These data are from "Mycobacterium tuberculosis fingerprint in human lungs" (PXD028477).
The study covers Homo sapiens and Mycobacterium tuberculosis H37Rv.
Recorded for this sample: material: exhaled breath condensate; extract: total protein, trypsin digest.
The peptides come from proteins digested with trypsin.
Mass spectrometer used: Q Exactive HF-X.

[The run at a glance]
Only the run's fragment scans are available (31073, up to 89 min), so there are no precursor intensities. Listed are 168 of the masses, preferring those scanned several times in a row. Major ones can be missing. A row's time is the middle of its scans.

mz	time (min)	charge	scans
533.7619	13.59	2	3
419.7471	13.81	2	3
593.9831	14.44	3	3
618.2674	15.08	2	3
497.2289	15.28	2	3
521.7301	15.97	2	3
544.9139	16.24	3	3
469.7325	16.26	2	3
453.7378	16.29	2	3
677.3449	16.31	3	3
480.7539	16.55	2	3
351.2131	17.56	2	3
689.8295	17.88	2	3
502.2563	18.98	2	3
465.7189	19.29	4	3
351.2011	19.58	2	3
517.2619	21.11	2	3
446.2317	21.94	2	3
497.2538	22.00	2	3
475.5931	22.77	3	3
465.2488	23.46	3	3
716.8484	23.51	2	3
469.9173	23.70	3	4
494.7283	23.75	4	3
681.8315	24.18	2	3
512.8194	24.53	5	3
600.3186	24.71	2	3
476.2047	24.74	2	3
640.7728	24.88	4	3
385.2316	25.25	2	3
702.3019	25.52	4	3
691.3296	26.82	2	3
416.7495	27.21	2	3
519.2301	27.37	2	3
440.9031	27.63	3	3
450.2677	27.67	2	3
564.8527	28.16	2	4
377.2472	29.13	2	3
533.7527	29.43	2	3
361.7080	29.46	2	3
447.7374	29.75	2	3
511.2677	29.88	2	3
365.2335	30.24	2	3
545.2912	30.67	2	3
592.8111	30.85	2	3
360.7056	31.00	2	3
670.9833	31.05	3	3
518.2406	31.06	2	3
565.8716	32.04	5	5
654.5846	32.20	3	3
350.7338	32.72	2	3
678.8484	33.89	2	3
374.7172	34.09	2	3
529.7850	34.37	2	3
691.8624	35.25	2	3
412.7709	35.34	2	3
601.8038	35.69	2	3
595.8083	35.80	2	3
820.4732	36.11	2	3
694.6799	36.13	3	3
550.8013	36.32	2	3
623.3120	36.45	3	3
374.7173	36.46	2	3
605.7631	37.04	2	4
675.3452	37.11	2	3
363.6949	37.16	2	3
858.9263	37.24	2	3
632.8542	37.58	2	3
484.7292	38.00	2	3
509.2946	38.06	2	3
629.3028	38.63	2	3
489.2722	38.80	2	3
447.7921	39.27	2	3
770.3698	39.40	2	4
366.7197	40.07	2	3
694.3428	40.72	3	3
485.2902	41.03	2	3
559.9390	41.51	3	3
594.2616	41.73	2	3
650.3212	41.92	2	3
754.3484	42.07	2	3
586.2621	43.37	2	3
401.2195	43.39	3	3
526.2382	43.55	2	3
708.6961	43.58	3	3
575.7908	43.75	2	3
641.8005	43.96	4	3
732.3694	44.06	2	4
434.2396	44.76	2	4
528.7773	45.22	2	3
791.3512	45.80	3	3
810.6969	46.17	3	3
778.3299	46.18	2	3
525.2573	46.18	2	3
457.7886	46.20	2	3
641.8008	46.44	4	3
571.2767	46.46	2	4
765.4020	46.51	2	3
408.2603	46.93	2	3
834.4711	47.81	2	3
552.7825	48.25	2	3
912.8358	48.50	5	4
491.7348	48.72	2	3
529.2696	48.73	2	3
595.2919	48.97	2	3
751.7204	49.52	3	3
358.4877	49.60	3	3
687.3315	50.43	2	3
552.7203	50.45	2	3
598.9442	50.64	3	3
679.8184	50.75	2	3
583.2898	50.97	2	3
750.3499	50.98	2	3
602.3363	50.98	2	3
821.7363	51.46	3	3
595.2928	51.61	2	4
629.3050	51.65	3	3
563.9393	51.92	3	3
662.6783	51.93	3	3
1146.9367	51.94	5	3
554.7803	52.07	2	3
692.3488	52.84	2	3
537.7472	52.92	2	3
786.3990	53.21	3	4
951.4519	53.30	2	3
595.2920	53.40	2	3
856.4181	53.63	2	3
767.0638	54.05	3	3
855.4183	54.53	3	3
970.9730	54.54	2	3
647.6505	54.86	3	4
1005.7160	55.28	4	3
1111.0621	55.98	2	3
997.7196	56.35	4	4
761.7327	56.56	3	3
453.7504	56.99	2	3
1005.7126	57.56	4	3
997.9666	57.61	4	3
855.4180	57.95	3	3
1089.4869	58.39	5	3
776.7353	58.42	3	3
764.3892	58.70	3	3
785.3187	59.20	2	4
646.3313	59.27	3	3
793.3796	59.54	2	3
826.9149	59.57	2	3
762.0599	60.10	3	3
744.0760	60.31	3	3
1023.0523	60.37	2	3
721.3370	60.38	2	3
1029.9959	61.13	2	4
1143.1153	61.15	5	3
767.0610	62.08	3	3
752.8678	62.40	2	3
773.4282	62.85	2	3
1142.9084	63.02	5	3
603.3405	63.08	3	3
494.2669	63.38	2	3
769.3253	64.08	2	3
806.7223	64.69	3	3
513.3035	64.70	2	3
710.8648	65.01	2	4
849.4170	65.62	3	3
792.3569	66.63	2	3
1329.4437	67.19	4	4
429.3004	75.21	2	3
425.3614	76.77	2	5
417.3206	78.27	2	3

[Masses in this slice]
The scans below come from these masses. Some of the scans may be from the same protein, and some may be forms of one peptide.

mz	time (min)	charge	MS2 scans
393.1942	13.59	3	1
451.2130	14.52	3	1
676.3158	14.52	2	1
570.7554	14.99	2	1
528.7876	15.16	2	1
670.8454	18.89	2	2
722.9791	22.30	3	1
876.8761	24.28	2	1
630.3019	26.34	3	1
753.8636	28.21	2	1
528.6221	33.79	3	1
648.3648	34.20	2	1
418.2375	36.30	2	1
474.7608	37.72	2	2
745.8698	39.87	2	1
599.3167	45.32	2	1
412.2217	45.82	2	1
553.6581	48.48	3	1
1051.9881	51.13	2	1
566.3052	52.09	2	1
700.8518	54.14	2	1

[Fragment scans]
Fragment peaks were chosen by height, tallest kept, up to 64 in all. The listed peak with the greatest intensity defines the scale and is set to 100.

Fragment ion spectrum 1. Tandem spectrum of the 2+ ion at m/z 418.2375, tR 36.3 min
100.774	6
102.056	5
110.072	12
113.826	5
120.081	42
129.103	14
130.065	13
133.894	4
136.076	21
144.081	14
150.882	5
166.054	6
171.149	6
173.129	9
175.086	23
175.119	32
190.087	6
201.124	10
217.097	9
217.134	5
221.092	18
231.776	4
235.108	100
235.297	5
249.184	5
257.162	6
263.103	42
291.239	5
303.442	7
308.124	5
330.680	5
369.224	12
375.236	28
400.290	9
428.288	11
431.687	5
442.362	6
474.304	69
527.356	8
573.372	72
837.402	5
Proposed peptide: DFVVTVR (0.60)
Ion assignments:
100.774	6	unknown
102.056	5	unknown
110.072	12	unknown
113.826	5	unknown
120.081	42	imm F
129.103	14	unknown
130.065	13	unknown
133.894	4	unknown
136.076	21	unknown
144.081	14	unknown
150.882	5	unknown
166.054	6	unknown
171.149	6	unknown
173.129	9	internal VT-CO
175.086	23	unknown
175.119	32	y_1
190.087	6	unknown
201.124	10	internal VT
217.097	9	unknown
217.134	5	unknown
221.092	18	unknown
231.776	4	unknown
235.108	100	a_2
235.297	5	unknown
249.184	5	unknown
257.162	6	y_2-NH3
263.103	42	b_2
291.239	5	unknown
303.442	7	unknown
308.124	5	unknown
330.680	5	unknown
369.224	12	unknown
375.236	28	y_3
400.290	9	unknown
428.288	11	unknown
431.687	5	unknown
442.362	6	unknown
474.304	69	y_4
527.356	8	unknown
573.372	72	y_5
837.402	5	unknown

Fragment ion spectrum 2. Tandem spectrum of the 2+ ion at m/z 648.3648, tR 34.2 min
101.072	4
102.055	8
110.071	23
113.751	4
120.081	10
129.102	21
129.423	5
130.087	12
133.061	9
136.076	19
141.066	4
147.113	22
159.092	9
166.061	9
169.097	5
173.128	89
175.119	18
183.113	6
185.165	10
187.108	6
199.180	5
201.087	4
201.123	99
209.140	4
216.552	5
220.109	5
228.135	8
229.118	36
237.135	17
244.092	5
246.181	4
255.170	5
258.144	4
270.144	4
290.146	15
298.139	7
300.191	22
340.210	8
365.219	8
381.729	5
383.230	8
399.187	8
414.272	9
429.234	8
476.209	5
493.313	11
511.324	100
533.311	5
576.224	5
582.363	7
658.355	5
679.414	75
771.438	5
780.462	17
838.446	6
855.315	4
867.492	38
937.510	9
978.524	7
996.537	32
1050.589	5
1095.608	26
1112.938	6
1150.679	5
Proposed peptide: SIVESTPAPPGIK (0.99)
Ion assignments:
101.072	4	unknown
102.055	8	imm E
110.071	23	unknown
113.751	4	unknown
120.081	10	unknown
129.102	21	y_1-H2O
129.423	5	unknown
130.087	12	y_1-NH3
133.061	9	unknown
136.076	19	unknown
141.066	4	unknown
147.113	22	y_1
159.092	9	unknown
166.061	9	unknown
169.097	5	internal PA
173.128	89	a_2
175.119	18	unknown
183.113	6	b_2-H2O
185.165	10	unknown
187.108	6	unknown
199.180	5	unknown
201.087	4	unknown
201.123	99	b_2
209.140	4	unknown
216.552	5	unknown
220.109	5	unknown
228.135	8	unknown
229.118	36	internal VE
237.135	17	unknown
244.092	5	unknown
246.181	4	unknown
255.170	5	unknown
258.144	4	unknown
270.144	4	internal TPA
290.146	15	unknown
298.139	7	unknown
300.191	22	b_3
340.210	8	y_7^2
365.219	8	internal PPGI
381.729	5	y_8-H2O^2
383.230	8	unknown
399.187	8	unknown
414.272	9	y_4
429.234	8	b_4
476.209	5	unknown
493.313	11	unknown
511.324	100	y_5
533.311	5	internal PAPPGI
576.224	5	unknown
582.363	7	y_6
658.355	5	unknown
679.414	75	y_7
771.438	5	unknown
780.462	17	y_8
838.446	6	unknown
855.315	4	unknown
867.492	38	y_9
937.510	9	unknown
978.524	7	y_10-H2O
996.537	32	y_10
1050.589	5	unknown
1095.608	26	y_11
1112.938	6	unknown
1150.679	5	unknown

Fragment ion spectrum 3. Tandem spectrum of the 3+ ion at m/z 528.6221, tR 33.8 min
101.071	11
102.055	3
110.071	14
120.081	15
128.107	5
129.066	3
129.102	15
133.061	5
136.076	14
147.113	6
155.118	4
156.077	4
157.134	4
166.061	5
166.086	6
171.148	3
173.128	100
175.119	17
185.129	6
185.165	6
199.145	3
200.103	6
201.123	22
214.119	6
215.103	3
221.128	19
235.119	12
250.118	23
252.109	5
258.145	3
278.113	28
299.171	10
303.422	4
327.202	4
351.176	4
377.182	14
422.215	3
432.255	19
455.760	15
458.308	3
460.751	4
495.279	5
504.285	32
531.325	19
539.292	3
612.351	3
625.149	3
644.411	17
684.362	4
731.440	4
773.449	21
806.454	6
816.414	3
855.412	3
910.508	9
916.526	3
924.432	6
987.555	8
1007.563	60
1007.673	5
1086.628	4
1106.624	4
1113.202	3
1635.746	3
Proposed peptide: TVNYVPHESVVLAR (0.99)
Ion assignments:
101.071	11	unknown
102.055	3	imm E
110.071	14	imm H
120.081	15	unknown
128.107	5	unknown
129.066	3	unknown
129.102	15	unknown
133.061	5	unknown
136.076	14	imm Y
147.113	6	unknown
155.118	4	unknown
156.077	4	unknown
157.134	4	internal LA-CO
166.061	5	unknown
166.086	6	unknown
171.148	3	internal VV-CO
173.128	100	a_2
175.119	17	y_1
185.129	6	internal LA
185.165	6	unknown
199.145	3	internal VV
200.103	6	unknown
201.123	22	b_2
214.119	6	internal VN
215.103	3	unknown
221.128	19	unknown
235.119	12	internal PH
250.118	23	internal NY-CO
252.109	5	unknown
258.145	3	unknown
278.113	28	internal NY
299.171	10	unknown
303.422	4	unknown
327.202	4	unknown
351.176	4	unknown
377.182	14	internal VNY
422.215	3	unknown
432.255	19	unknown
455.760	15	y_8^2
458.308	3	y_4
460.751	4	unknown
495.279	5	y_9-H2O^2
504.285	32	y_9^2
531.325	19	unknown
539.292	3	unknown
612.351	3	unknown
625.149	3	unknown
644.411	17	y_6
684.362	4	unknown
731.440	4	unknown
773.449	21	y_7
806.454	6	unknown
816.414	3	unknown
855.412	3	unknown
910.508	9	y_8
916.526	3	unknown
924.432	6	unknown
987.555	8	unknown
1007.563	60	y_9
1007.673	5	unknown
1086.628	4	unknown
1106.624	4	y_10
1113.202	3	unknown
1635.746	3	unknown

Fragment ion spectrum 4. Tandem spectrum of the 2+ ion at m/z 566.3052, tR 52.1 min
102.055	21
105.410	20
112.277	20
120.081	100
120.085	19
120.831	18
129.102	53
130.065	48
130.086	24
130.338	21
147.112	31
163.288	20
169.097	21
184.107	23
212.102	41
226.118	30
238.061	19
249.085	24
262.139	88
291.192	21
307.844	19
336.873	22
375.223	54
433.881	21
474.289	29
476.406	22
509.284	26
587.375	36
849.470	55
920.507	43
Proposed peptide: NPADFLVLDK (0.99)
Ion assignments:
102.055	21	unknown
105.410	20	unknown
112.277	20	unknown
120.081	100	imm F
120.085	19	unknown
120.831	18	unknown
129.102	53	y_1-H2O
130.065	48	unknown
130.086	24	y_1-NH3
130.338	21	unknown
147.112	31	y_1
163.288	20	unknown
169.097	21	internal PA
184.107	23	a_2
212.102	41	b_2
226.118	30	unknown
238.061	19	unknown
249.085	24	unknown
262.139	88	y_2
291.192	21	unknown
307.844	19	unknown
336.873	22	unknown
375.223	54	y_3
433.881	21	unknown
474.289	29	y_4
476.406	22	unknown
509.284	26	y_9^2
587.375	36	y_5
849.470	55	y_7
920.507	43	y_8

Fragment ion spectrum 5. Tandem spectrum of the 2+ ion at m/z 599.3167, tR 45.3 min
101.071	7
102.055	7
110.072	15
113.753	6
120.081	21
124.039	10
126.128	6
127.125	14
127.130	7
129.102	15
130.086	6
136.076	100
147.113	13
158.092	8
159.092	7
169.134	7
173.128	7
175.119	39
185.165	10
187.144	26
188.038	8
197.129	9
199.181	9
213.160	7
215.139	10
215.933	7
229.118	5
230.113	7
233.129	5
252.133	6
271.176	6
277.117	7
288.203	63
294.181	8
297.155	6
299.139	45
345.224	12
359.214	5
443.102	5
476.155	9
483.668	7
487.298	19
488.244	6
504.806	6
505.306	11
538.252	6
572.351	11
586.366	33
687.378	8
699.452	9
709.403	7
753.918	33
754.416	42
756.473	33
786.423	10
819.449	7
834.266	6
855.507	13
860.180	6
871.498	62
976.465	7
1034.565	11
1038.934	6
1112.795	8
Proposed peptide: YYDGLVAQLR (0.99)
Ion assignments:
101.071	7	imm Q
102.055	7	unknown
110.072	15	unknown
113.753	6	unknown
120.081	21	unknown
124.039	10	unknown
126.128	6	unknown
127.125	14	unknown
127.130	7	unknown
129.102	15	unknown
130.086	6	unknown
136.076	100	imm Y
147.113	13	unknown
158.092	8	y_1-NH3
159.092	7	unknown
169.134	7	unknown
173.128	7	unknown
175.119	39	y_1
185.165	10	internal LV-CO
187.144	26	unknown
188.038	8	unknown
197.129	9	unknown
199.181	9	unknown
213.160	7	internal LV
215.139	10	unknown
215.933	7	unknown
229.118	5	unknown
230.113	7	unknown
233.129	5	unknown
252.133	6	unknown
271.176	6	y_2-NH3
277.117	7	unknown
288.203	63	y_2
294.181	8	unknown
297.155	6	unknown
299.139	45	a_2
345.224	12	unknown
359.214	5	unknown
443.102	5	unknown
476.155	9	unknown
483.668	7	unknown
487.298	19	y_4
488.244	6	unknown
504.806	6	unknown
505.306	11	unknown
538.252	6	unknown
572.351	11	unknown
586.366	33	y_5
687.378	8	unknown
699.452	9	y_6
709.403	7	unknown
753.918	33	unknown
754.416	42	unknown
756.473	33	y_7
786.423	10	unknown
819.449	7	unknown
834.266	6	unknown
855.507	13	unknown
860.180	6	unknown
871.498	62	y_8
976.465	7	unknown
1034.565	11	y_9
1038.934	6	unknown
1112.795	8	unknown

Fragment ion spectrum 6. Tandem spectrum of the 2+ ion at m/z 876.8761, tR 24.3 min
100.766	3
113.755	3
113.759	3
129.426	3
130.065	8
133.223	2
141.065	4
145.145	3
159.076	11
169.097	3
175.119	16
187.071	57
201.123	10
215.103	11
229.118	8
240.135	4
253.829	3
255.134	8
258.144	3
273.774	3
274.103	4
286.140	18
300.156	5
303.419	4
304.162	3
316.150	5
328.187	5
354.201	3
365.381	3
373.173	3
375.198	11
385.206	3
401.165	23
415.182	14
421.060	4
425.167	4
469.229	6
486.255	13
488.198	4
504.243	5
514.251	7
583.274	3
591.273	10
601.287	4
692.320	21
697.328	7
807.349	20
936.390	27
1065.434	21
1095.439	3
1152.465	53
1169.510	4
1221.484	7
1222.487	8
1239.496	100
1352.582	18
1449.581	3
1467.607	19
Proposed peptide: GEVDLSSEEDTSEAER (0.99)
Ion assignments:
100.766	3	unknown
113.755	3	unknown
113.759	3	unknown
129.426	3	unknown
130.065	8	unknown
133.223	2	unknown
141.065	4	unknown
145.145	3	unknown
159.076	11	a_2
169.097	3	unknown
175.119	16	y_1
187.071	57	b_2
201.123	10	internal LS
215.103	11	internal VD
229.118	8	internal EV
240.135	4	unknown
253.829	3	unknown
255.134	8	unknown
258.144	3	a_3
273.774	3	unknown
274.103	4	unknown
286.140	18	b_3
300.156	5	unknown
303.419	4	unknown
304.162	3	y_2
316.150	5	internal DLS
328.187	5	internal VDL
354.201	3	unknown
365.381	3	unknown
373.173	3	a_4
375.198	11	y_3
385.206	3	unknown
401.165	23	b_4
415.182	14	unknown
421.060	4	unknown
425.167	4	unknown
469.229	6	unknown
486.255	13	a_5
488.198	4	unknown
504.243	5	y_4
514.251	7	b_5
583.274	3	b_6-H2O
591.273	10	y_5
601.287	4	b_6
692.320	21	y_6
697.328	7	unknown
807.349	20	y_7
936.390	27	y_8
1065.434	21	y_9
1095.439	3	unknown
1152.465	53	y_10
1169.510	4	unknown
1221.484	7	y_11-H2O
1222.487	8	y_11-H2O iso1
1239.496	100	y_11
1352.582	18	y_12
1449.581	3	b_14
1467.607	19	y_13

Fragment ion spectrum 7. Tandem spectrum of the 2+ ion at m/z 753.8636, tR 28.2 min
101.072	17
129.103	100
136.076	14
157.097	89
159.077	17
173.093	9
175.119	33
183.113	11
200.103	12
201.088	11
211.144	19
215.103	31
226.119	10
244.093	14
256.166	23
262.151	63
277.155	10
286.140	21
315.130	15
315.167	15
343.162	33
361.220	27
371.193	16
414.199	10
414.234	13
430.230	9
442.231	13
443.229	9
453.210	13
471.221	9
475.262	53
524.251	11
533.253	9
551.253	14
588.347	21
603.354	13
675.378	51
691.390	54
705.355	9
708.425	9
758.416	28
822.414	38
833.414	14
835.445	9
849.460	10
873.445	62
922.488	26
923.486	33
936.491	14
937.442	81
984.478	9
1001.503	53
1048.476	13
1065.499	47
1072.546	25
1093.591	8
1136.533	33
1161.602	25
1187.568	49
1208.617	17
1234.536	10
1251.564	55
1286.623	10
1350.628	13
Proposed peptide: GVVDAQDM[+15.9949]SLNVSR (0.99)
Ion assignments:
101.072	17	imm Q
129.103	100	a_2
136.076	14	unknown
157.097	89	b_2
159.077	17	unknown
173.093	9	unknown
175.119	33	y_1
183.113	11	unknown
200.103	12	internal AQ
201.088	11	unknown
211.144	19	unknown
215.103	31	internal VD
226.119	10	unknown
244.093	14	internal QD
256.166	23	b_3
262.151	63	y_2
277.155	10	unknown
286.140	21	internal VDA
315.130	15	internal DAQ
315.167	15	internal SLN
343.162	33	unknown
361.220	27	y_3
371.193	16	b_4
414.199	10	internal VDAQ
414.234	13	a_5
430.230	9	unknown
442.231	13	b_5
443.229	9	unknown
453.210	13	unknown
471.221	9	unknown
475.262	53	y_4
524.251	11	y_9-H2O^2
533.253	9	y_9^2
551.253	14	unknown
588.347	21	y_5
603.354	13	unknown
675.378	51	y_6
691.390	54	unknown
705.355	9	unknown
708.425	9	unknown
758.416	28	y_7-CH4SO
822.414	38	y_7
833.414	14	unknown
835.445	9	unknown
849.460	10	unknown
873.445	62	y_8-CH4SO
922.488	26	unknown
923.486	33	unknown
936.491	14	unknown
937.442	81	y_8
984.478	9	unknown
1001.503	53	y_9-CH4SO
1048.476	13	y_9-NH3
1065.499	47	y_9
1072.546	25	unknown
1093.591	8	unknown
1136.533	33	y_10
1161.602	25	unknown
1187.568	49	y_11-CH4SO
1208.617	17	unknown
1234.536	10	y_11-NH3
1251.564	55	y_11
1286.623	10	unknown
1350.628	13	y_12

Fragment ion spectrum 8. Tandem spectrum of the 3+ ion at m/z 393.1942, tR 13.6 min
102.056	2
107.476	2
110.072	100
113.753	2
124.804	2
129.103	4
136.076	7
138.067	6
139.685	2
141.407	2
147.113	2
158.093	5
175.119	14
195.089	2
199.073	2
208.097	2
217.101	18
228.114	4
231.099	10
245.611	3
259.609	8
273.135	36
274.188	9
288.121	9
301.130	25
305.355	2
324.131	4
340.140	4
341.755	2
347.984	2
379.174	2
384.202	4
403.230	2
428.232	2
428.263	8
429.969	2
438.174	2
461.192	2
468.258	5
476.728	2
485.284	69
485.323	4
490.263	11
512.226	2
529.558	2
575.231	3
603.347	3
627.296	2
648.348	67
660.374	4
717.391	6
Proposed peptide: HGEHGGLSEVR (0.99)
Ion assignments:
102.056	2	imm E
107.476	2	unknown
110.072	100	imm H
113.753	2	unknown
124.804	2	unknown
129.103	4	unknown
136.076	7	unknown
138.067	6	unknown
139.685	2	unknown
141.407	2	unknown
147.113	2	unknown
158.093	5	y_1-NH3
175.119	14	y_1
195.089	2	b_2
199.073	2	unknown
208.097	2	unknown
217.101	18	unknown
228.114	4	unknown
231.099	10	b_4^2
245.611	3	unknown
259.609	8	b_5^2
273.135	36	unknown
274.188	9	y_2
288.121	9	b_6^2
301.130	25	unknown
305.355	2	unknown
324.131	4	b_3
340.140	4	unknown
341.755	2	unknown
347.984	2	unknown
379.174	2	b_8-H2O^2
384.202	4	unknown
403.230	2	y_3
428.232	2	unknown
428.263	8	unknown
429.969	2	unknown
438.174	2	unknown
461.192	2	b_4
468.258	5	unknown
476.728	2	unknown
485.284	69	unknown
485.323	4	unknown
490.263	11	y_4
512.226	2	unknown
529.558	2	unknown
575.231	3	b_6
603.347	3	y_5
627.296	2	unknown
648.348	67	unknown
660.374	4	y_6
717.391	6	y_7
Likely co-fragmented peptide: HYGPGVR (2+, m/z 393.21): b_2 301.130, y_4 428.263, y_5 485.284, b_5 512.226, y_6 648.348

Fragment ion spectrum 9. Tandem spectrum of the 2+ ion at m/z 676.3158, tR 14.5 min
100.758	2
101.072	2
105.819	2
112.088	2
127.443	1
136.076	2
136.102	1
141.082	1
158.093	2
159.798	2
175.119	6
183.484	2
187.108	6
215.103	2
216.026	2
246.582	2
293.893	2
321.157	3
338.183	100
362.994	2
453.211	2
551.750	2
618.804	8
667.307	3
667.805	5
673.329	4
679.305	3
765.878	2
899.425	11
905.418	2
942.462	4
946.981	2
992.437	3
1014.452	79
Proposed peptide: DVQSSRPEDYR (0.99)
Ion assignments:
100.758	2	unknown
101.072	2	imm Q
105.819	2	unknown
112.088	2	imm R-NH3
127.443	1	unknown
136.076	2	imm Y
136.102	1	unknown
141.082	1	unknown
158.093	2	y_1-NH3
159.798	2	unknown
175.119	6	y_1
183.484	2	unknown
187.108	6	a_2
215.103	2	b_2
216.026	2	unknown
246.582	2	unknown
293.893	2	unknown
321.157	3	y_2-NH3
338.183	100	y_2
362.994	2	unknown
453.211	2	y_3
551.750	2	unknown
618.804	8	y_10^2
667.307	3	prec-H2O^2
667.805	5	prec-NH3^2
673.329	4	b_6
679.305	3	y_5
765.878	2	unknown
899.425	11	b_8
905.418	2	y_7-NH3
942.462	4	unknown
946.981	2	unknown
992.437	3	y_8-NH3
1014.452	79	b_9

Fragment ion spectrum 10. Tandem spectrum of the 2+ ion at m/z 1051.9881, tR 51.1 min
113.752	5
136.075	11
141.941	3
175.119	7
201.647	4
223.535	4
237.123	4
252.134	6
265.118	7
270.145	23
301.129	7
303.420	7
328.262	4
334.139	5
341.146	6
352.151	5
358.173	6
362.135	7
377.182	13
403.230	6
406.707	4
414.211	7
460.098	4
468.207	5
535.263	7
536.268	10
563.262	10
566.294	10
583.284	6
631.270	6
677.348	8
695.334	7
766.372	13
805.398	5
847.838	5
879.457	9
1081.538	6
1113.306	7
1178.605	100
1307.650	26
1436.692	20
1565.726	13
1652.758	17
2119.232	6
Proposed peptide: VSTYSEEEPTTLAEYVER (0.99)
Ion assignments:
113.752	5	unknown
136.075	11	imm Y
141.941	3	unknown
175.119	7	y_1
201.647	4	unknown
223.535	4	unknown
237.123	4	internal TY-CO
252.134	6	unknown
265.118	7	internal TY
270.145	23	b_3-H2O
301.129	7	unknown
303.420	7	unknown
328.262	4	unknown
334.139	5	internal STY-H2O
341.146	6	unknown
352.151	5	internal STY
358.173	6	unknown
362.135	7	unknown
377.182	13	unknown
403.230	6	y_3
406.707	4	unknown
414.211	7	unknown
460.098	4	unknown
468.207	5	unknown
535.263	7	unknown
536.268	10	unknown
563.262	10	unknown
566.294	10	y_4
583.284	6	unknown
631.270	6	unknown
677.348	8	unknown
695.334	7	y_5
766.372	13	y_6
805.398	5	unknown
847.838	5	unknown
879.457	9	y_7
1081.538	6	unknown
1113.306	7	unknown
1178.605	100	y_10
1307.650	26	y_11
1436.692	20	y_12
1565.726	13	y_13
1652.758	17	y_14
2119.232	6	unknown

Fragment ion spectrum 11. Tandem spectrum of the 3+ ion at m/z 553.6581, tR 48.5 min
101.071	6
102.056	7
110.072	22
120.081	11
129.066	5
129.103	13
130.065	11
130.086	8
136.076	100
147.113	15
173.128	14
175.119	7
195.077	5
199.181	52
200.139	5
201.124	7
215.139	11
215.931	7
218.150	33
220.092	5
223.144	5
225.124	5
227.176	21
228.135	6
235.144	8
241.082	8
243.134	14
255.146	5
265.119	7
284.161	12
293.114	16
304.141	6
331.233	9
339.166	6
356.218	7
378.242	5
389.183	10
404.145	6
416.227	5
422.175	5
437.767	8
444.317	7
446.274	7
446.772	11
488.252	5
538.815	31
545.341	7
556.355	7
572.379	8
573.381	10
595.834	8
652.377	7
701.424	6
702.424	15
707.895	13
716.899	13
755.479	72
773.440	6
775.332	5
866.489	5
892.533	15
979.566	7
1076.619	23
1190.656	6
Proposed peptide: ILELNPSHPLVTGLR (0.99)
Ion assignments:
101.071	6	unknown
102.056	7	imm E
110.072	22	imm H
120.081	11	unknown
129.066	5	unknown
129.103	13	unknown
130.065	11	unknown
130.086	8	unknown
136.076	100	unknown
147.113	15	unknown
173.128	14	internal VT-CO
175.119	7	y_1
195.077	5	unknown
199.181	52	a_2
200.139	5	internal LN-CO
201.124	7	internal VT
215.139	11	internal LE-CO
215.931	7	unknown
218.150	33	unknown
220.092	5	unknown
223.144	5	unknown
225.124	5	internal LE-H2O
227.176	21	b_2
228.135	6	internal LN
235.144	8	unknown
241.082	8	unknown
243.134	14	internal LE
255.146	5	unknown
265.119	7	unknown
284.161	12	unknown
293.114	16	unknown
304.141	6	unknown
331.233	9	unknown
339.166	6	unknown
356.218	7	b_3
378.242	5	y_7^2
389.183	10	unknown
404.145	6	unknown
416.227	5	unknown
422.175	5	unknown
437.767	8	y_8-H2O^2
444.317	7	unknown
446.274	7	y_4
446.772	11	y_8^2
488.252	5	unknown
538.815	31	y_10^2
545.341	7	y_5
556.355	7	unknown
572.379	8	unknown
573.381	10	unknown
595.834	8	y_11^2
652.377	7	y_12^2
701.424	6	unknown
702.424	15	unknown
707.895	13	y_13-H2O^2
716.899	13	y_13^2
755.479	72	y_7
773.440	6	y_14^2
775.332	5	unknown
866.489	5	unknown
892.533	15	y_8
979.566	7	y_9
1076.619	23	y_10
1190.656	6	y_11

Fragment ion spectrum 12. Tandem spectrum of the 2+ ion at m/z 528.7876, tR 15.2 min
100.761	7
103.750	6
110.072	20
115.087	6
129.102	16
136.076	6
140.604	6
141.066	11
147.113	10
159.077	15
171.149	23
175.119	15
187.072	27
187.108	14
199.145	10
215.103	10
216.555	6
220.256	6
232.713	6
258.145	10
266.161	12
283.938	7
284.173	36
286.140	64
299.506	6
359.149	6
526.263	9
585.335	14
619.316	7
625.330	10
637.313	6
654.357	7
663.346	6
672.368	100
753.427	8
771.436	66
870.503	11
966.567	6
Proposed peptide: ADVVSTTVHK (0.99)
Ion assignments:
100.761	7	unknown
103.750	6	unknown
110.072	20	imm H
115.087	6	unknown
129.102	16	y_1-H2O
136.076	6	unknown
140.604	6	unknown
141.066	11	unknown
147.113	10	y_1
159.077	15	a_2
171.149	23	internal VV-CO
175.119	15	unknown
187.072	27	b_2
187.108	14	internal VS
199.145	10	internal VV
215.103	10	internal DV
216.555	6	unknown
220.256	6	unknown
232.713	6	unknown
258.145	10	a_3
266.161	12	y_2-H2O
283.938	7	unknown
284.173	36	y_2
286.140	64	b_3
299.506	6	unknown
359.149	6	unknown
526.263	9	unknown
585.335	14	y_5
619.316	7	unknown
625.330	10	unknown
637.313	6	unknown
654.357	7	y_6-H2O
663.346	6	unknown
672.368	100	y_6
753.427	8	y_7-H2O
771.436	66	y_7
870.503	11	y_8
966.567	6	unknown

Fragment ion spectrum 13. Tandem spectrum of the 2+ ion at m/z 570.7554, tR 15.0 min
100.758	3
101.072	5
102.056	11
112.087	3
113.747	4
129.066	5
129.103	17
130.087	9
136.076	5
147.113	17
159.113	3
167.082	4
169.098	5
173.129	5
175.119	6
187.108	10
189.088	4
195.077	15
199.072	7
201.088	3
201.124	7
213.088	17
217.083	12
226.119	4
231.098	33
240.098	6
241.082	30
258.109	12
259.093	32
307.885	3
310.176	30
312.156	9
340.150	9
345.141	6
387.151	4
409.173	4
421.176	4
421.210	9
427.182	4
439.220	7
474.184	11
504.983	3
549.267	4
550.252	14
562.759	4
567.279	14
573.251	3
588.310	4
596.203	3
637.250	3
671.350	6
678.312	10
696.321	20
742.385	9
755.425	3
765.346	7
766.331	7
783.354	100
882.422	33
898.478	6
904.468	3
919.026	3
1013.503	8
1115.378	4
Proposed peptide: EEVSEQEYK (0.99)
Ion assignments:
100.758	3	unknown
101.072	5	imm Q
102.056	11	a_1
112.087	3	unknown
113.747	4	unknown
129.066	5	unknown
129.103	17	y_1-H2O
130.087	9	y_1-NH3
136.076	5	imm Y
147.113	17	y_1
159.113	3	internal VS-CO
167.082	4	unknown
169.098	5	internal VS-H2O
173.129	5	unknown
175.119	6	unknown
187.108	10	internal VS
189.088	4	internal SE-CO
195.077	15	unknown
199.072	7	internal SE-H2O
201.088	3	unknown
201.124	7	unknown
213.088	17	unknown
217.083	12	internal SE
226.119	4	unknown
231.098	33	a_2
240.098	6	internal EQ-H2O
241.082	30	b_2-H2O
258.109	12	internal EQ
259.093	32	b_2
307.885	3	unknown
310.176	30	y_2
312.156	9	unknown
340.150	9	b_3-H2O
345.141	6	internal SEQ
387.151	4	internal EQE
409.173	4	unknown
421.176	4	internal QEY
421.210	9	y_3-H2O
427.182	4	b_4-H2O
439.220	7	y_3
474.184	11	internal SEQE
504.983	3	unknown
549.267	4	y_4-H2O
550.252	14	y_4-NH3
562.759	4	unknown
567.279	14	y_4
573.251	3	unknown
588.310	4	unknown
596.203	3	unknown
637.250	3	unknown
671.350	6	unknown
678.312	10	y_5-H2O
696.321	20	y_5
742.385	9	unknown
755.425	3	unknown
765.346	7	y_6-H2O
766.331	7	y_6-NH3
783.354	100	y_6
882.422	33	y_7
898.478	6	unknown
904.468	3	unknown
919.026	3	unknown
1013.503	8	unknown
1115.378	4	unknown

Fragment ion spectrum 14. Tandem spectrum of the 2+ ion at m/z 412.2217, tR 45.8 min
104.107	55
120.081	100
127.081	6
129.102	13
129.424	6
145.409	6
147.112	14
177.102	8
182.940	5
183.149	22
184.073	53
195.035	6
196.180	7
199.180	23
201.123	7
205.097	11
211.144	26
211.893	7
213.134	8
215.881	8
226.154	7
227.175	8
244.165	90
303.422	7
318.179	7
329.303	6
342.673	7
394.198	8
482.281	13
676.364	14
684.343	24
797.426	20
Proposed peptide: FGLFDPK (0.98)
Ion assignments:
104.107	55	unknown
120.081	100	imm F
127.081	6	unknown
129.102	13	y_1-H2O
129.424	6	unknown
145.409	6	unknown
147.112	14	y_1
177.102	8	a_2
182.940	5	unknown
183.149	22	unknown
184.073	53	unknown
195.035	6	unknown
196.180	7	unknown
199.180	23	unknown
201.123	7	unknown
205.097	11	b_2
211.144	26	unknown
211.893	7	unknown
213.134	8	unknown
215.881	8	unknown
226.154	7	y_2-H2O
227.175	8	unknown
244.165	90	y_2
303.422	7	unknown
318.179	7	b_3
329.303	6	unknown
342.673	7	unknown
394.198	8	unknown
482.281	13	unknown
676.364	14	y_6
684.343	24	unknown
797.426	20	unknown

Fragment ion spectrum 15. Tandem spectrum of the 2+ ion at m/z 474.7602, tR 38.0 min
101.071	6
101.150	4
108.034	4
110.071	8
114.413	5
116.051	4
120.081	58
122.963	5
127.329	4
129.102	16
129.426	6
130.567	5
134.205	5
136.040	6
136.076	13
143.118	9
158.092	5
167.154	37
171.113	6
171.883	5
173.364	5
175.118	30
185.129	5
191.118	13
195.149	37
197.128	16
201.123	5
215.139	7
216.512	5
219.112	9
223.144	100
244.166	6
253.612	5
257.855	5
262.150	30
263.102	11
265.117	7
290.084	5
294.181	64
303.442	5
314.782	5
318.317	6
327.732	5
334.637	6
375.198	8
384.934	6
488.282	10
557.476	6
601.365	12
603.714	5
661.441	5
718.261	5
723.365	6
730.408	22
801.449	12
Proposed peptide: FAELLAER (0.99)
Ion assignments:
101.071	6	unknown
101.150	4	unknown
108.034	4	unknown
110.071	8	unknown
114.413	5	unknown
116.051	4	unknown
120.081	58	imm F
122.963	5	unknown
127.329	4	unknown
129.102	16	unknown
129.426	6	unknown
130.567	5	unknown
134.205	5	unknown
136.040	6	unknown
136.076	13	unknown
143.118	9	unknown
158.092	5	y_1-NH3
167.154	37	unknown
171.113	6	unknown
171.883	5	unknown
173.364	5	unknown
175.118	30	y_1
185.129	5	unknown
191.118	13	a_2
195.149	37	unknown
197.128	16	unknown
201.123	5	unknown
215.139	7	unknown
216.512	5	unknown
219.112	9	b_2
223.144	100	unknown
244.166	6	unknown
253.612	5	unknown
257.855	5	unknown
262.150	30	unknown
263.102	11	unknown
265.117	7	unknown
290.084	5	unknown
294.181	64	unknown
303.442	5	unknown
314.782	5	unknown
318.317	6	unknown
327.732	5	unknown
334.637	6	unknown
375.198	8	y_3
384.934	6	unknown
488.282	10	y_4
557.476	6	unknown
601.365	12	y_5
603.714	5	unknown
661.441	5	unknown
718.261	5	unknown
723.365	6	unknown
730.408	22	y_6
801.449	12	y_7

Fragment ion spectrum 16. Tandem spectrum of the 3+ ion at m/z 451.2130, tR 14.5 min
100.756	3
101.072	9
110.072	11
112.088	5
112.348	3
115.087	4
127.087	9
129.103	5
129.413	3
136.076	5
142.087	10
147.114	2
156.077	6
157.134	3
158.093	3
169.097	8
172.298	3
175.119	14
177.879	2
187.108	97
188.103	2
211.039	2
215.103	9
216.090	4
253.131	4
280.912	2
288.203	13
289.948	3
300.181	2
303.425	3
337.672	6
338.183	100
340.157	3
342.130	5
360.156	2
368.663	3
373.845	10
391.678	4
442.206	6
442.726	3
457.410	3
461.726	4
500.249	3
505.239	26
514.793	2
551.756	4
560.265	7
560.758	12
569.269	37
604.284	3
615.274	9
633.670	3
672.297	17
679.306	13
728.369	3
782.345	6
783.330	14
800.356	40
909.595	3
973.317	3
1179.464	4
Same neutral mass as scan 9, in a different charge state and at about the same time. Recurring here: that scan's b_2, y_1, y_2 and y_5.
Proposed peptide: DVQSSRPEDYR (0.99)
Ion assignments:
100.756	3	unknown
101.072	9	imm Q
110.072	11	unknown
112.088	5	imm R-NH3
112.348	3	unknown
115.087	4	unknown
127.087	9	unknown
129.103	5	unknown
129.413	3	unknown
136.076	5	imm Y
142.087	10	unknown
147.114	2	unknown
156.077	6	unknown
157.134	3	unknown
158.093	3	y_1-NH3
169.097	8	unknown
172.298	3	unknown
175.119	14	y_1
177.879	2	unknown
187.108	97	a_2
188.103	2	unknown
211.039	2	unknown
215.103	9	b_2
216.090	4	unknown
253.131	4	unknown
280.912	2	unknown
288.203	13	unknown
289.948	3	unknown
300.181	2	unknown
303.425	3	unknown
337.672	6	unknown
338.183	100	y_2
340.157	3	y_5^2
342.130	5	internal PED
360.156	2	unknown
368.663	3	unknown
373.845	10	unknown
391.678	4	unknown
442.206	6	unknown
442.726	3	unknown
457.410	3	unknown
461.726	4	y_7^2
500.249	3	unknown
505.239	26	y_8^2
514.793	2	unknown
551.756	4	unknown
560.265	7	y_9-H2O^2
560.758	12	y_9-NH3^2
569.269	37	y_9^2
604.284	3	unknown
615.274	9	unknown
633.670	3	unknown
672.297	17	unknown
679.306	13	y_5
728.369	3	unknown
782.345	6	unknown
783.330	14	unknown
800.356	40	unknown
909.595	3	unknown
973.317	3	unknown
1179.464	4	unknown

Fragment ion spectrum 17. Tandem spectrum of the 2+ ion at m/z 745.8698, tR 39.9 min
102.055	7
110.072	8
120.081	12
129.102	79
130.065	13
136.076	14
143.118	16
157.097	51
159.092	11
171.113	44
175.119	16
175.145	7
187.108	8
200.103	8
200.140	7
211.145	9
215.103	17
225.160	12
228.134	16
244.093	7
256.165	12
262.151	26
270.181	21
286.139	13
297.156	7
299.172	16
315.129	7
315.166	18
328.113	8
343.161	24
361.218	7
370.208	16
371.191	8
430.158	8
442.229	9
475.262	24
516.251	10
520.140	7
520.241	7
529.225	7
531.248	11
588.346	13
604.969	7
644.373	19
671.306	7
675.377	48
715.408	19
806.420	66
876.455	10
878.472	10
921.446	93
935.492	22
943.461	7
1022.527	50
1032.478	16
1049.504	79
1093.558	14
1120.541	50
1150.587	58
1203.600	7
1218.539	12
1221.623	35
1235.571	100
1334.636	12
Compared with scan 7, this peptide measures about 15.99 Da lighter. The peaks in common include scan 7's b_4, b_5, y_1, y_2, y_3, y_4, y_5 and y_6. Moved by the same mass: that scan's y_7 to 806.420, y_8 to 921.446, y_9 to 1049.504, y_10 to 1120.541, y_11 to 1235.571.
Proposed peptide: GVVDAQDMSLNVSR (0.99)
Ion assignments:
102.055	7	unknown
110.072	8	unknown
120.081	12	unknown
129.102	79	a_2
130.065	13	unknown
136.076	14	unknown
143.118	16	unknown
157.097	51	b_2
159.092	11	unknown
171.113	44	unknown
175.119	16	y_1
175.145	7	unknown
187.108	8	internal VS
200.103	8	internal AQ
200.140	7	internal LN-CO
211.145	9	unknown
215.103	17	internal VD
225.160	12	unknown
228.134	16	internal LN
244.093	7	internal QD
256.165	12	b_3
262.151	26	y_2
270.181	21	unknown
286.139	13	internal VDA
297.156	7	internal SLN-H2O
299.172	16	unknown
315.129	7	internal DAQ
315.166	18	internal SLN
328.113	8	unknown
343.161	24	unknown
361.218	7	y_3
370.208	16	unknown
371.191	8	b_4
430.158	8	internal DAQD
442.229	9	b_5
475.262	24	y_4
516.251	10	y_9-H2O^2
520.140	7	unknown
520.241	7	unknown
529.225	7	unknown
531.248	11	unknown
588.346	13	y_5
604.969	7	unknown
644.373	19	unknown
671.306	7	unknown
675.377	48	y_6
715.408	19	unknown
806.420	66	y_7
876.455	10	unknown
878.472	10	unknown
921.446	93	y_8
935.492	22	unknown
943.461	7	unknown
1022.527	50	unknown
1032.478	16	y_9-NH3
1049.504	79	y_9
1093.558	14	unknown
1120.541	50	y_10
1150.587	58	unknown
1203.600	7	unknown
1218.539	12	y_11-NH3
1221.623	35	unknown
1235.571	100	y_11
1334.636	12	y_12

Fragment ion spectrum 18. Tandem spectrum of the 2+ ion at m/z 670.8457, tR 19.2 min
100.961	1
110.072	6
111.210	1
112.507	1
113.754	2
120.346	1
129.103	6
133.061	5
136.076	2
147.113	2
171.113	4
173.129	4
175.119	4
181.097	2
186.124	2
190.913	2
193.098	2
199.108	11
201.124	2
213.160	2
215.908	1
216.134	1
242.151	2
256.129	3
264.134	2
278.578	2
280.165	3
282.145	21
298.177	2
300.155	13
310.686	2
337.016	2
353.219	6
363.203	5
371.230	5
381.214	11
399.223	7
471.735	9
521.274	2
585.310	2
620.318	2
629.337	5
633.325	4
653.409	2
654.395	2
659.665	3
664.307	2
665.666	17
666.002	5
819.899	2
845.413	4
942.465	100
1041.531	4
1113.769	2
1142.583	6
Proposed peptide: TPTVPSETQPAGR (0.99)
Ion assignments:
100.961	1	unknown
110.072	6	unknown
111.210	1	unknown
112.507	1	unknown
113.754	2	unknown
120.346	1	unknown
129.103	6	unknown
133.061	5	unknown
136.076	2	unknown
147.113	2	unknown
171.113	4	a_2
173.129	4	internal TV-CO
175.119	4	y_1
181.097	2	b_2-H2O
186.124	2	unknown
190.913	2	unknown
193.098	2	unknown
199.108	11	b_2
201.124	2	internal TV
213.160	2	unknown
215.908	1	unknown
216.134	1	unknown
242.151	2	unknown
256.129	3	unknown
264.134	2	unknown
278.578	2	unknown
280.165	3	internal PTV-H2O
282.145	21	b_3-H2O
298.177	2	internal PTV
300.155	13	b_3
310.686	2	unknown
337.016	2	unknown
353.219	6	unknown
363.203	5	unknown
371.230	5	a_4
381.214	11	b_4-H2O
399.223	7	b_4
471.735	9	y_9^2
521.274	2	y_10^2
585.310	2	unknown
620.318	2	y_12^2
629.337	5	y_6
633.325	4	unknown
653.409	2	unknown
654.395	2	unknown
659.665	3	unknown
664.307	2	unknown
665.666	17	unknown
666.002	5	unknown
819.899	2	unknown
845.413	4	y_8
942.465	100	y_9
1041.531	4	y_10
1113.769	2	unknown
1142.583	6	y_11

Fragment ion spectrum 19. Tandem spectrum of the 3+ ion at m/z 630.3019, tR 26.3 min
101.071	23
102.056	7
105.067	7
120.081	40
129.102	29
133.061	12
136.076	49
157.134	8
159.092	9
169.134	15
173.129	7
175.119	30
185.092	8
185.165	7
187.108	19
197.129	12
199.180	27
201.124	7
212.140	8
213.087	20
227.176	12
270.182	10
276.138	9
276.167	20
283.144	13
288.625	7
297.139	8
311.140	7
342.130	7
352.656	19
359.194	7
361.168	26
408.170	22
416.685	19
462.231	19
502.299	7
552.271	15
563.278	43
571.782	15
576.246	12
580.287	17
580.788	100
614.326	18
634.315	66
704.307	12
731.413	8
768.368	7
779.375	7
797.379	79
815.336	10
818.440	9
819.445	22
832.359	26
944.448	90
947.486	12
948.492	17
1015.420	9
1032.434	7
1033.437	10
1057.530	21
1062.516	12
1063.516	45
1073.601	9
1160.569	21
Proposed peptide: M[+15.9949]KDGQQQIFYATGETR (0.99)
Ion assignments:
101.071	23	imm Q
102.056	7	imm E
105.067	7	unknown
120.081	40	imm F
129.102	29	unknown
133.061	12	unknown
136.076	49	imm Y
157.134	8	unknown
159.092	9	unknown
169.134	15	unknown
173.129	7	unknown
175.119	30	y_1
185.092	8	unknown
185.165	7	unknown
187.108	19	unknown
197.129	12	unknown
199.180	27	unknown
201.124	7	unknown
212.140	8	b_2-CH4SO
213.087	20	unknown
227.176	12	unknown
270.182	10	unknown
276.138	9	b_2
276.167	20	y_2
283.144	13	internal FY-CO
288.625	7	b_5^2
297.139	8	unknown
311.140	7	internal FY
342.130	7	unknown
352.656	19	b_6^2
359.194	7	unknown
361.168	26	unknown
408.170	22	b_7-NH3^2
416.685	19	b_7^2
462.231	19	y_4
502.299	7	unknown
552.271	15	unknown
563.278	43	y_5
571.782	15	unknown
576.246	12	b_5
580.287	17	unknown
580.788	100	unknown
614.326	18	unknown
634.315	66	y_6
704.307	12	b_6
731.413	8	unknown
768.368	7	b_7-CH4SO
779.375	7	y_7-H2O
797.379	79	y_7
815.336	10	b_7-NH3
818.440	9	unknown
819.445	22	unknown
832.359	26	b_7
944.448	90	y_8
947.486	12	unknown
948.492	17	unknown
1015.420	9	unknown
1032.434	7	unknown
1033.437	10	unknown
1057.530	21	y_9
1062.516	12	unknown
1063.516	45	unknown
1073.601	9	unknown
1160.569	21	unknown

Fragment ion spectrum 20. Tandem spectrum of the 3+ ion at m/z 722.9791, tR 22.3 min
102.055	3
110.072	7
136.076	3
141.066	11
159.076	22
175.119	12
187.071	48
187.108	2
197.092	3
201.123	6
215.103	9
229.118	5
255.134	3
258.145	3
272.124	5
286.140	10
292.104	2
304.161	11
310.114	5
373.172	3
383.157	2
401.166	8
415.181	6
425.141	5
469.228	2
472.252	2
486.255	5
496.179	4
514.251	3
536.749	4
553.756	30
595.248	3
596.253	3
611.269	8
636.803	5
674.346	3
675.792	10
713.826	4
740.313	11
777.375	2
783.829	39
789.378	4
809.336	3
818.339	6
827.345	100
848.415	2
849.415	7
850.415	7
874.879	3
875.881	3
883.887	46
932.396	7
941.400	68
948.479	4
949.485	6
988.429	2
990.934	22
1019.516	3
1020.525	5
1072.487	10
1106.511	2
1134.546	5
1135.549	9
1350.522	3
Compared with scan 6, the neutral mass is about 414.18 Da heavier. The peaks in common include that scan's b_2, b_3, b_4, b_5, y_1 and y_2. Shifted by that mass: scan 6's y_3 to 789.378 (y_6 here), y_6 to 1106.511 (y_9 here).
Proposed peptide: GEVDLSSEEDTSEAEREER (0.99)
Ion assignments:
102.055	3	imm E
110.072	7	unknown
136.076	3	unknown
141.066	11	unknown
159.076	22	a_2
175.119	12	y_1
187.071	48	b_2
187.108	2	internal VD-CO
197.092	3	unknown
201.123	6	internal LS
215.103	9	internal VD
229.118	5	internal EV
255.134	3	unknown
258.145	3	a_3
272.124	5	unknown
286.140	10	b_3
292.104	2	unknown
304.161	11	y_2
310.114	5	unknown
373.172	3	a_4
383.157	2	b_4-H2O
401.166	8	b_4
415.181	6	unknown
425.141	5	unknown
469.228	2	unknown
472.252	2	unknown
486.255	5	a_5
496.179	4	unknown
514.251	3	b_5
536.749	4	unknown
553.756	30	y_9^2
595.248	3	unknown
596.253	3	unknown
611.269	8	y_10^2
636.803	5	unknown
674.346	3	unknown
675.792	10	y_11^2
713.826	4	unknown
740.313	11	y_12^2
777.375	2	unknown
783.829	39	y_13^2
789.378	4	y_6
809.336	3	unknown
818.339	6	y_14-H2O^2
827.345	100	y_14^2
848.415	2	unknown
849.415	7	unknown
850.415	7	unknown
874.879	3	y_15-H2O^2
875.881	3	unknown
883.887	46	y_15^2
932.396	7	b_17^2
941.400	68	y_16^2
948.479	4	unknown
949.485	6	unknown
988.429	2	y_8-NH3
990.934	22	y_17^2
1019.516	3	unknown
1020.525	5	unknown
1072.487	10	unknown
1106.511	2	y_9
1134.546	5	unknown
1135.549	9	unknown
1350.522	3	unknown
Likely co-fragmented peptide: DGHDAVADEIASSR (2+, m/z 721.83): b_3 310.114, b_4 425.141, b_5 496.179, b_6 595.248, y_7 777.375, y_8 848.415

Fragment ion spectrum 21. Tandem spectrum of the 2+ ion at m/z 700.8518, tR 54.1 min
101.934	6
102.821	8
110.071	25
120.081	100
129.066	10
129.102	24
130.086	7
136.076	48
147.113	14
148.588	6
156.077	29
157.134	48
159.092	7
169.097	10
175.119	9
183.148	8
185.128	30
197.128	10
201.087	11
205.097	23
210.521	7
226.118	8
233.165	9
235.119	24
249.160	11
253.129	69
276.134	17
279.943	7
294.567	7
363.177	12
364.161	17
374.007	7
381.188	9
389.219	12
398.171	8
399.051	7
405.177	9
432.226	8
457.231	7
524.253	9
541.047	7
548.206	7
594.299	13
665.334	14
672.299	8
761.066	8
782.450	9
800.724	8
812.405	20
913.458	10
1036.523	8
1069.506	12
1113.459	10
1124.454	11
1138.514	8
Proposed peptide: ALFGAEFANVQPH (0.99)
Ion assignments:
101.934	6	unknown
102.821	8	unknown
110.071	25	imm H
120.081	100	imm F
129.066	10	internal GA
129.102	24	unknown
130.086	7	unknown
136.076	48	unknown
147.113	14	unknown
148.588	6	unknown
156.077	29	y_1
157.134	48	a_2
159.092	7	unknown
169.097	10	unknown
175.119	9	unknown
183.148	8	unknown
185.128	30	b_2
197.128	10	unknown
201.087	11	internal AE
205.097	23	internal FG
210.521	7	unknown
226.118	8	internal QP
233.165	9	unknown
235.119	24	y_2-H2O
249.160	11	unknown
253.129	69	y_2
276.134	17	internal FGA
279.943	7	unknown
294.567	7	unknown
363.177	12	y_3-H2O
364.161	17	y_3-NH3
374.007	7	unknown
381.188	9	y_3
389.219	12	b_4
398.171	8	unknown
399.051	7	unknown
405.177	9	internal FGAE
432.226	8	internal FANV
457.231	7	unknown
524.253	9	unknown
541.047	7	unknown
548.206	7	unknown
594.299	13	y_5
665.334	14	y_6
672.299	8	unknown
761.066	8	unknown
782.450	9	unknown
800.724	8	unknown
812.405	20	y_7
913.458	10	unknown
1036.523	8	unknown
1069.506	12	y_10
1113.459	10	unknown
1124.454	11	unknown
1138.514	8	unknown

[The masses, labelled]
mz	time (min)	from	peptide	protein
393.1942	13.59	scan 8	HGEHGGLSEVR	corA
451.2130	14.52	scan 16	DVQSSRPEDYR	htpG
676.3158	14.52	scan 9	DVQSSRPEDYR	htpG
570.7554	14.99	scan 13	EEVSEQEYK	htpG
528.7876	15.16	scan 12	ADVVSTTVHK	glyA1
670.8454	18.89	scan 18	TPTVPSETQPAGR	mmpL4
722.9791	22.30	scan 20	GEVDLSSEEDTSEAEREER	htpG
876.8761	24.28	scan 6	GEVDLSSEEDTSEAER	htpG
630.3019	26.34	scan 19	M[+15.9949]KDGQQQIFYATGETR	htpG
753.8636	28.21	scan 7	GVVDAQDM[+15.9949]SLNVSR	htpG
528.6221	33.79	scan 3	TVNYVPHESVVLAR	corA
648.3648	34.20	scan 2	SIVESTPAPPGIK	mmpL4
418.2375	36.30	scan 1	DFVVTVR (uncertain)	corA, if the peptide is right
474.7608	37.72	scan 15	FAELLAER	htpG
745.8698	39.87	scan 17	GVVDAQDMSLNVSR	htpG
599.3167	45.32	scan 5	YYDGLVAQLR	mmpL4
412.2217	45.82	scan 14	FGLFDPK	mmpL4 (or a close relative)
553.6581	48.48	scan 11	ILELNPSHPLVTGLR	htpG
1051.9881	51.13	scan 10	VSTYSEEEPTTLAEYVER	htpG
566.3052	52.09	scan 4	NPADFLVLDK	mmpL4
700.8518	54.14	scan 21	ALFGAEFANVQPH	glyA1

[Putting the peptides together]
- Scans 2, 4, 5, 14 and 18: 5 peptides of Siderophore exporter MmpL4 (mmpL4, P9WJV3, Mycobacterium tuberculosis). These scans cover residues 104-113, 167-179, 360-366, 453-462 and 945-957 of its 967 residues. 1 of the peptides could also come from a close relative.
- Scans 3 and 8: 2 peptides of Magnesium transport protein CorA (corA, O50455, Mycobacterium tuberculosis). These scans cover residues 122-135 and 157-167 of its 366 residues. Scan 1 may belong here too.
- Scans 6, 7, 9, 10, 11, 13, 15, 16, 17, 19 and 20: 9 peptides of Chaperone protein HtpG (htpG, P9WMJ7, Mycobacterium tuberculosis). These scans cover residues 256-264, 340-353, 379-389, 420-453, 501-519, 582-596 and 635-642 of its 647 residues.
- Scans 12 and 21: 2 peptides of Serine hydroxymethyltransferase 1 (glyA1, P9WGI8, Mycobacterium tuberculosis). These scans cover residues 93-105 and 230-239 of its 438 residues.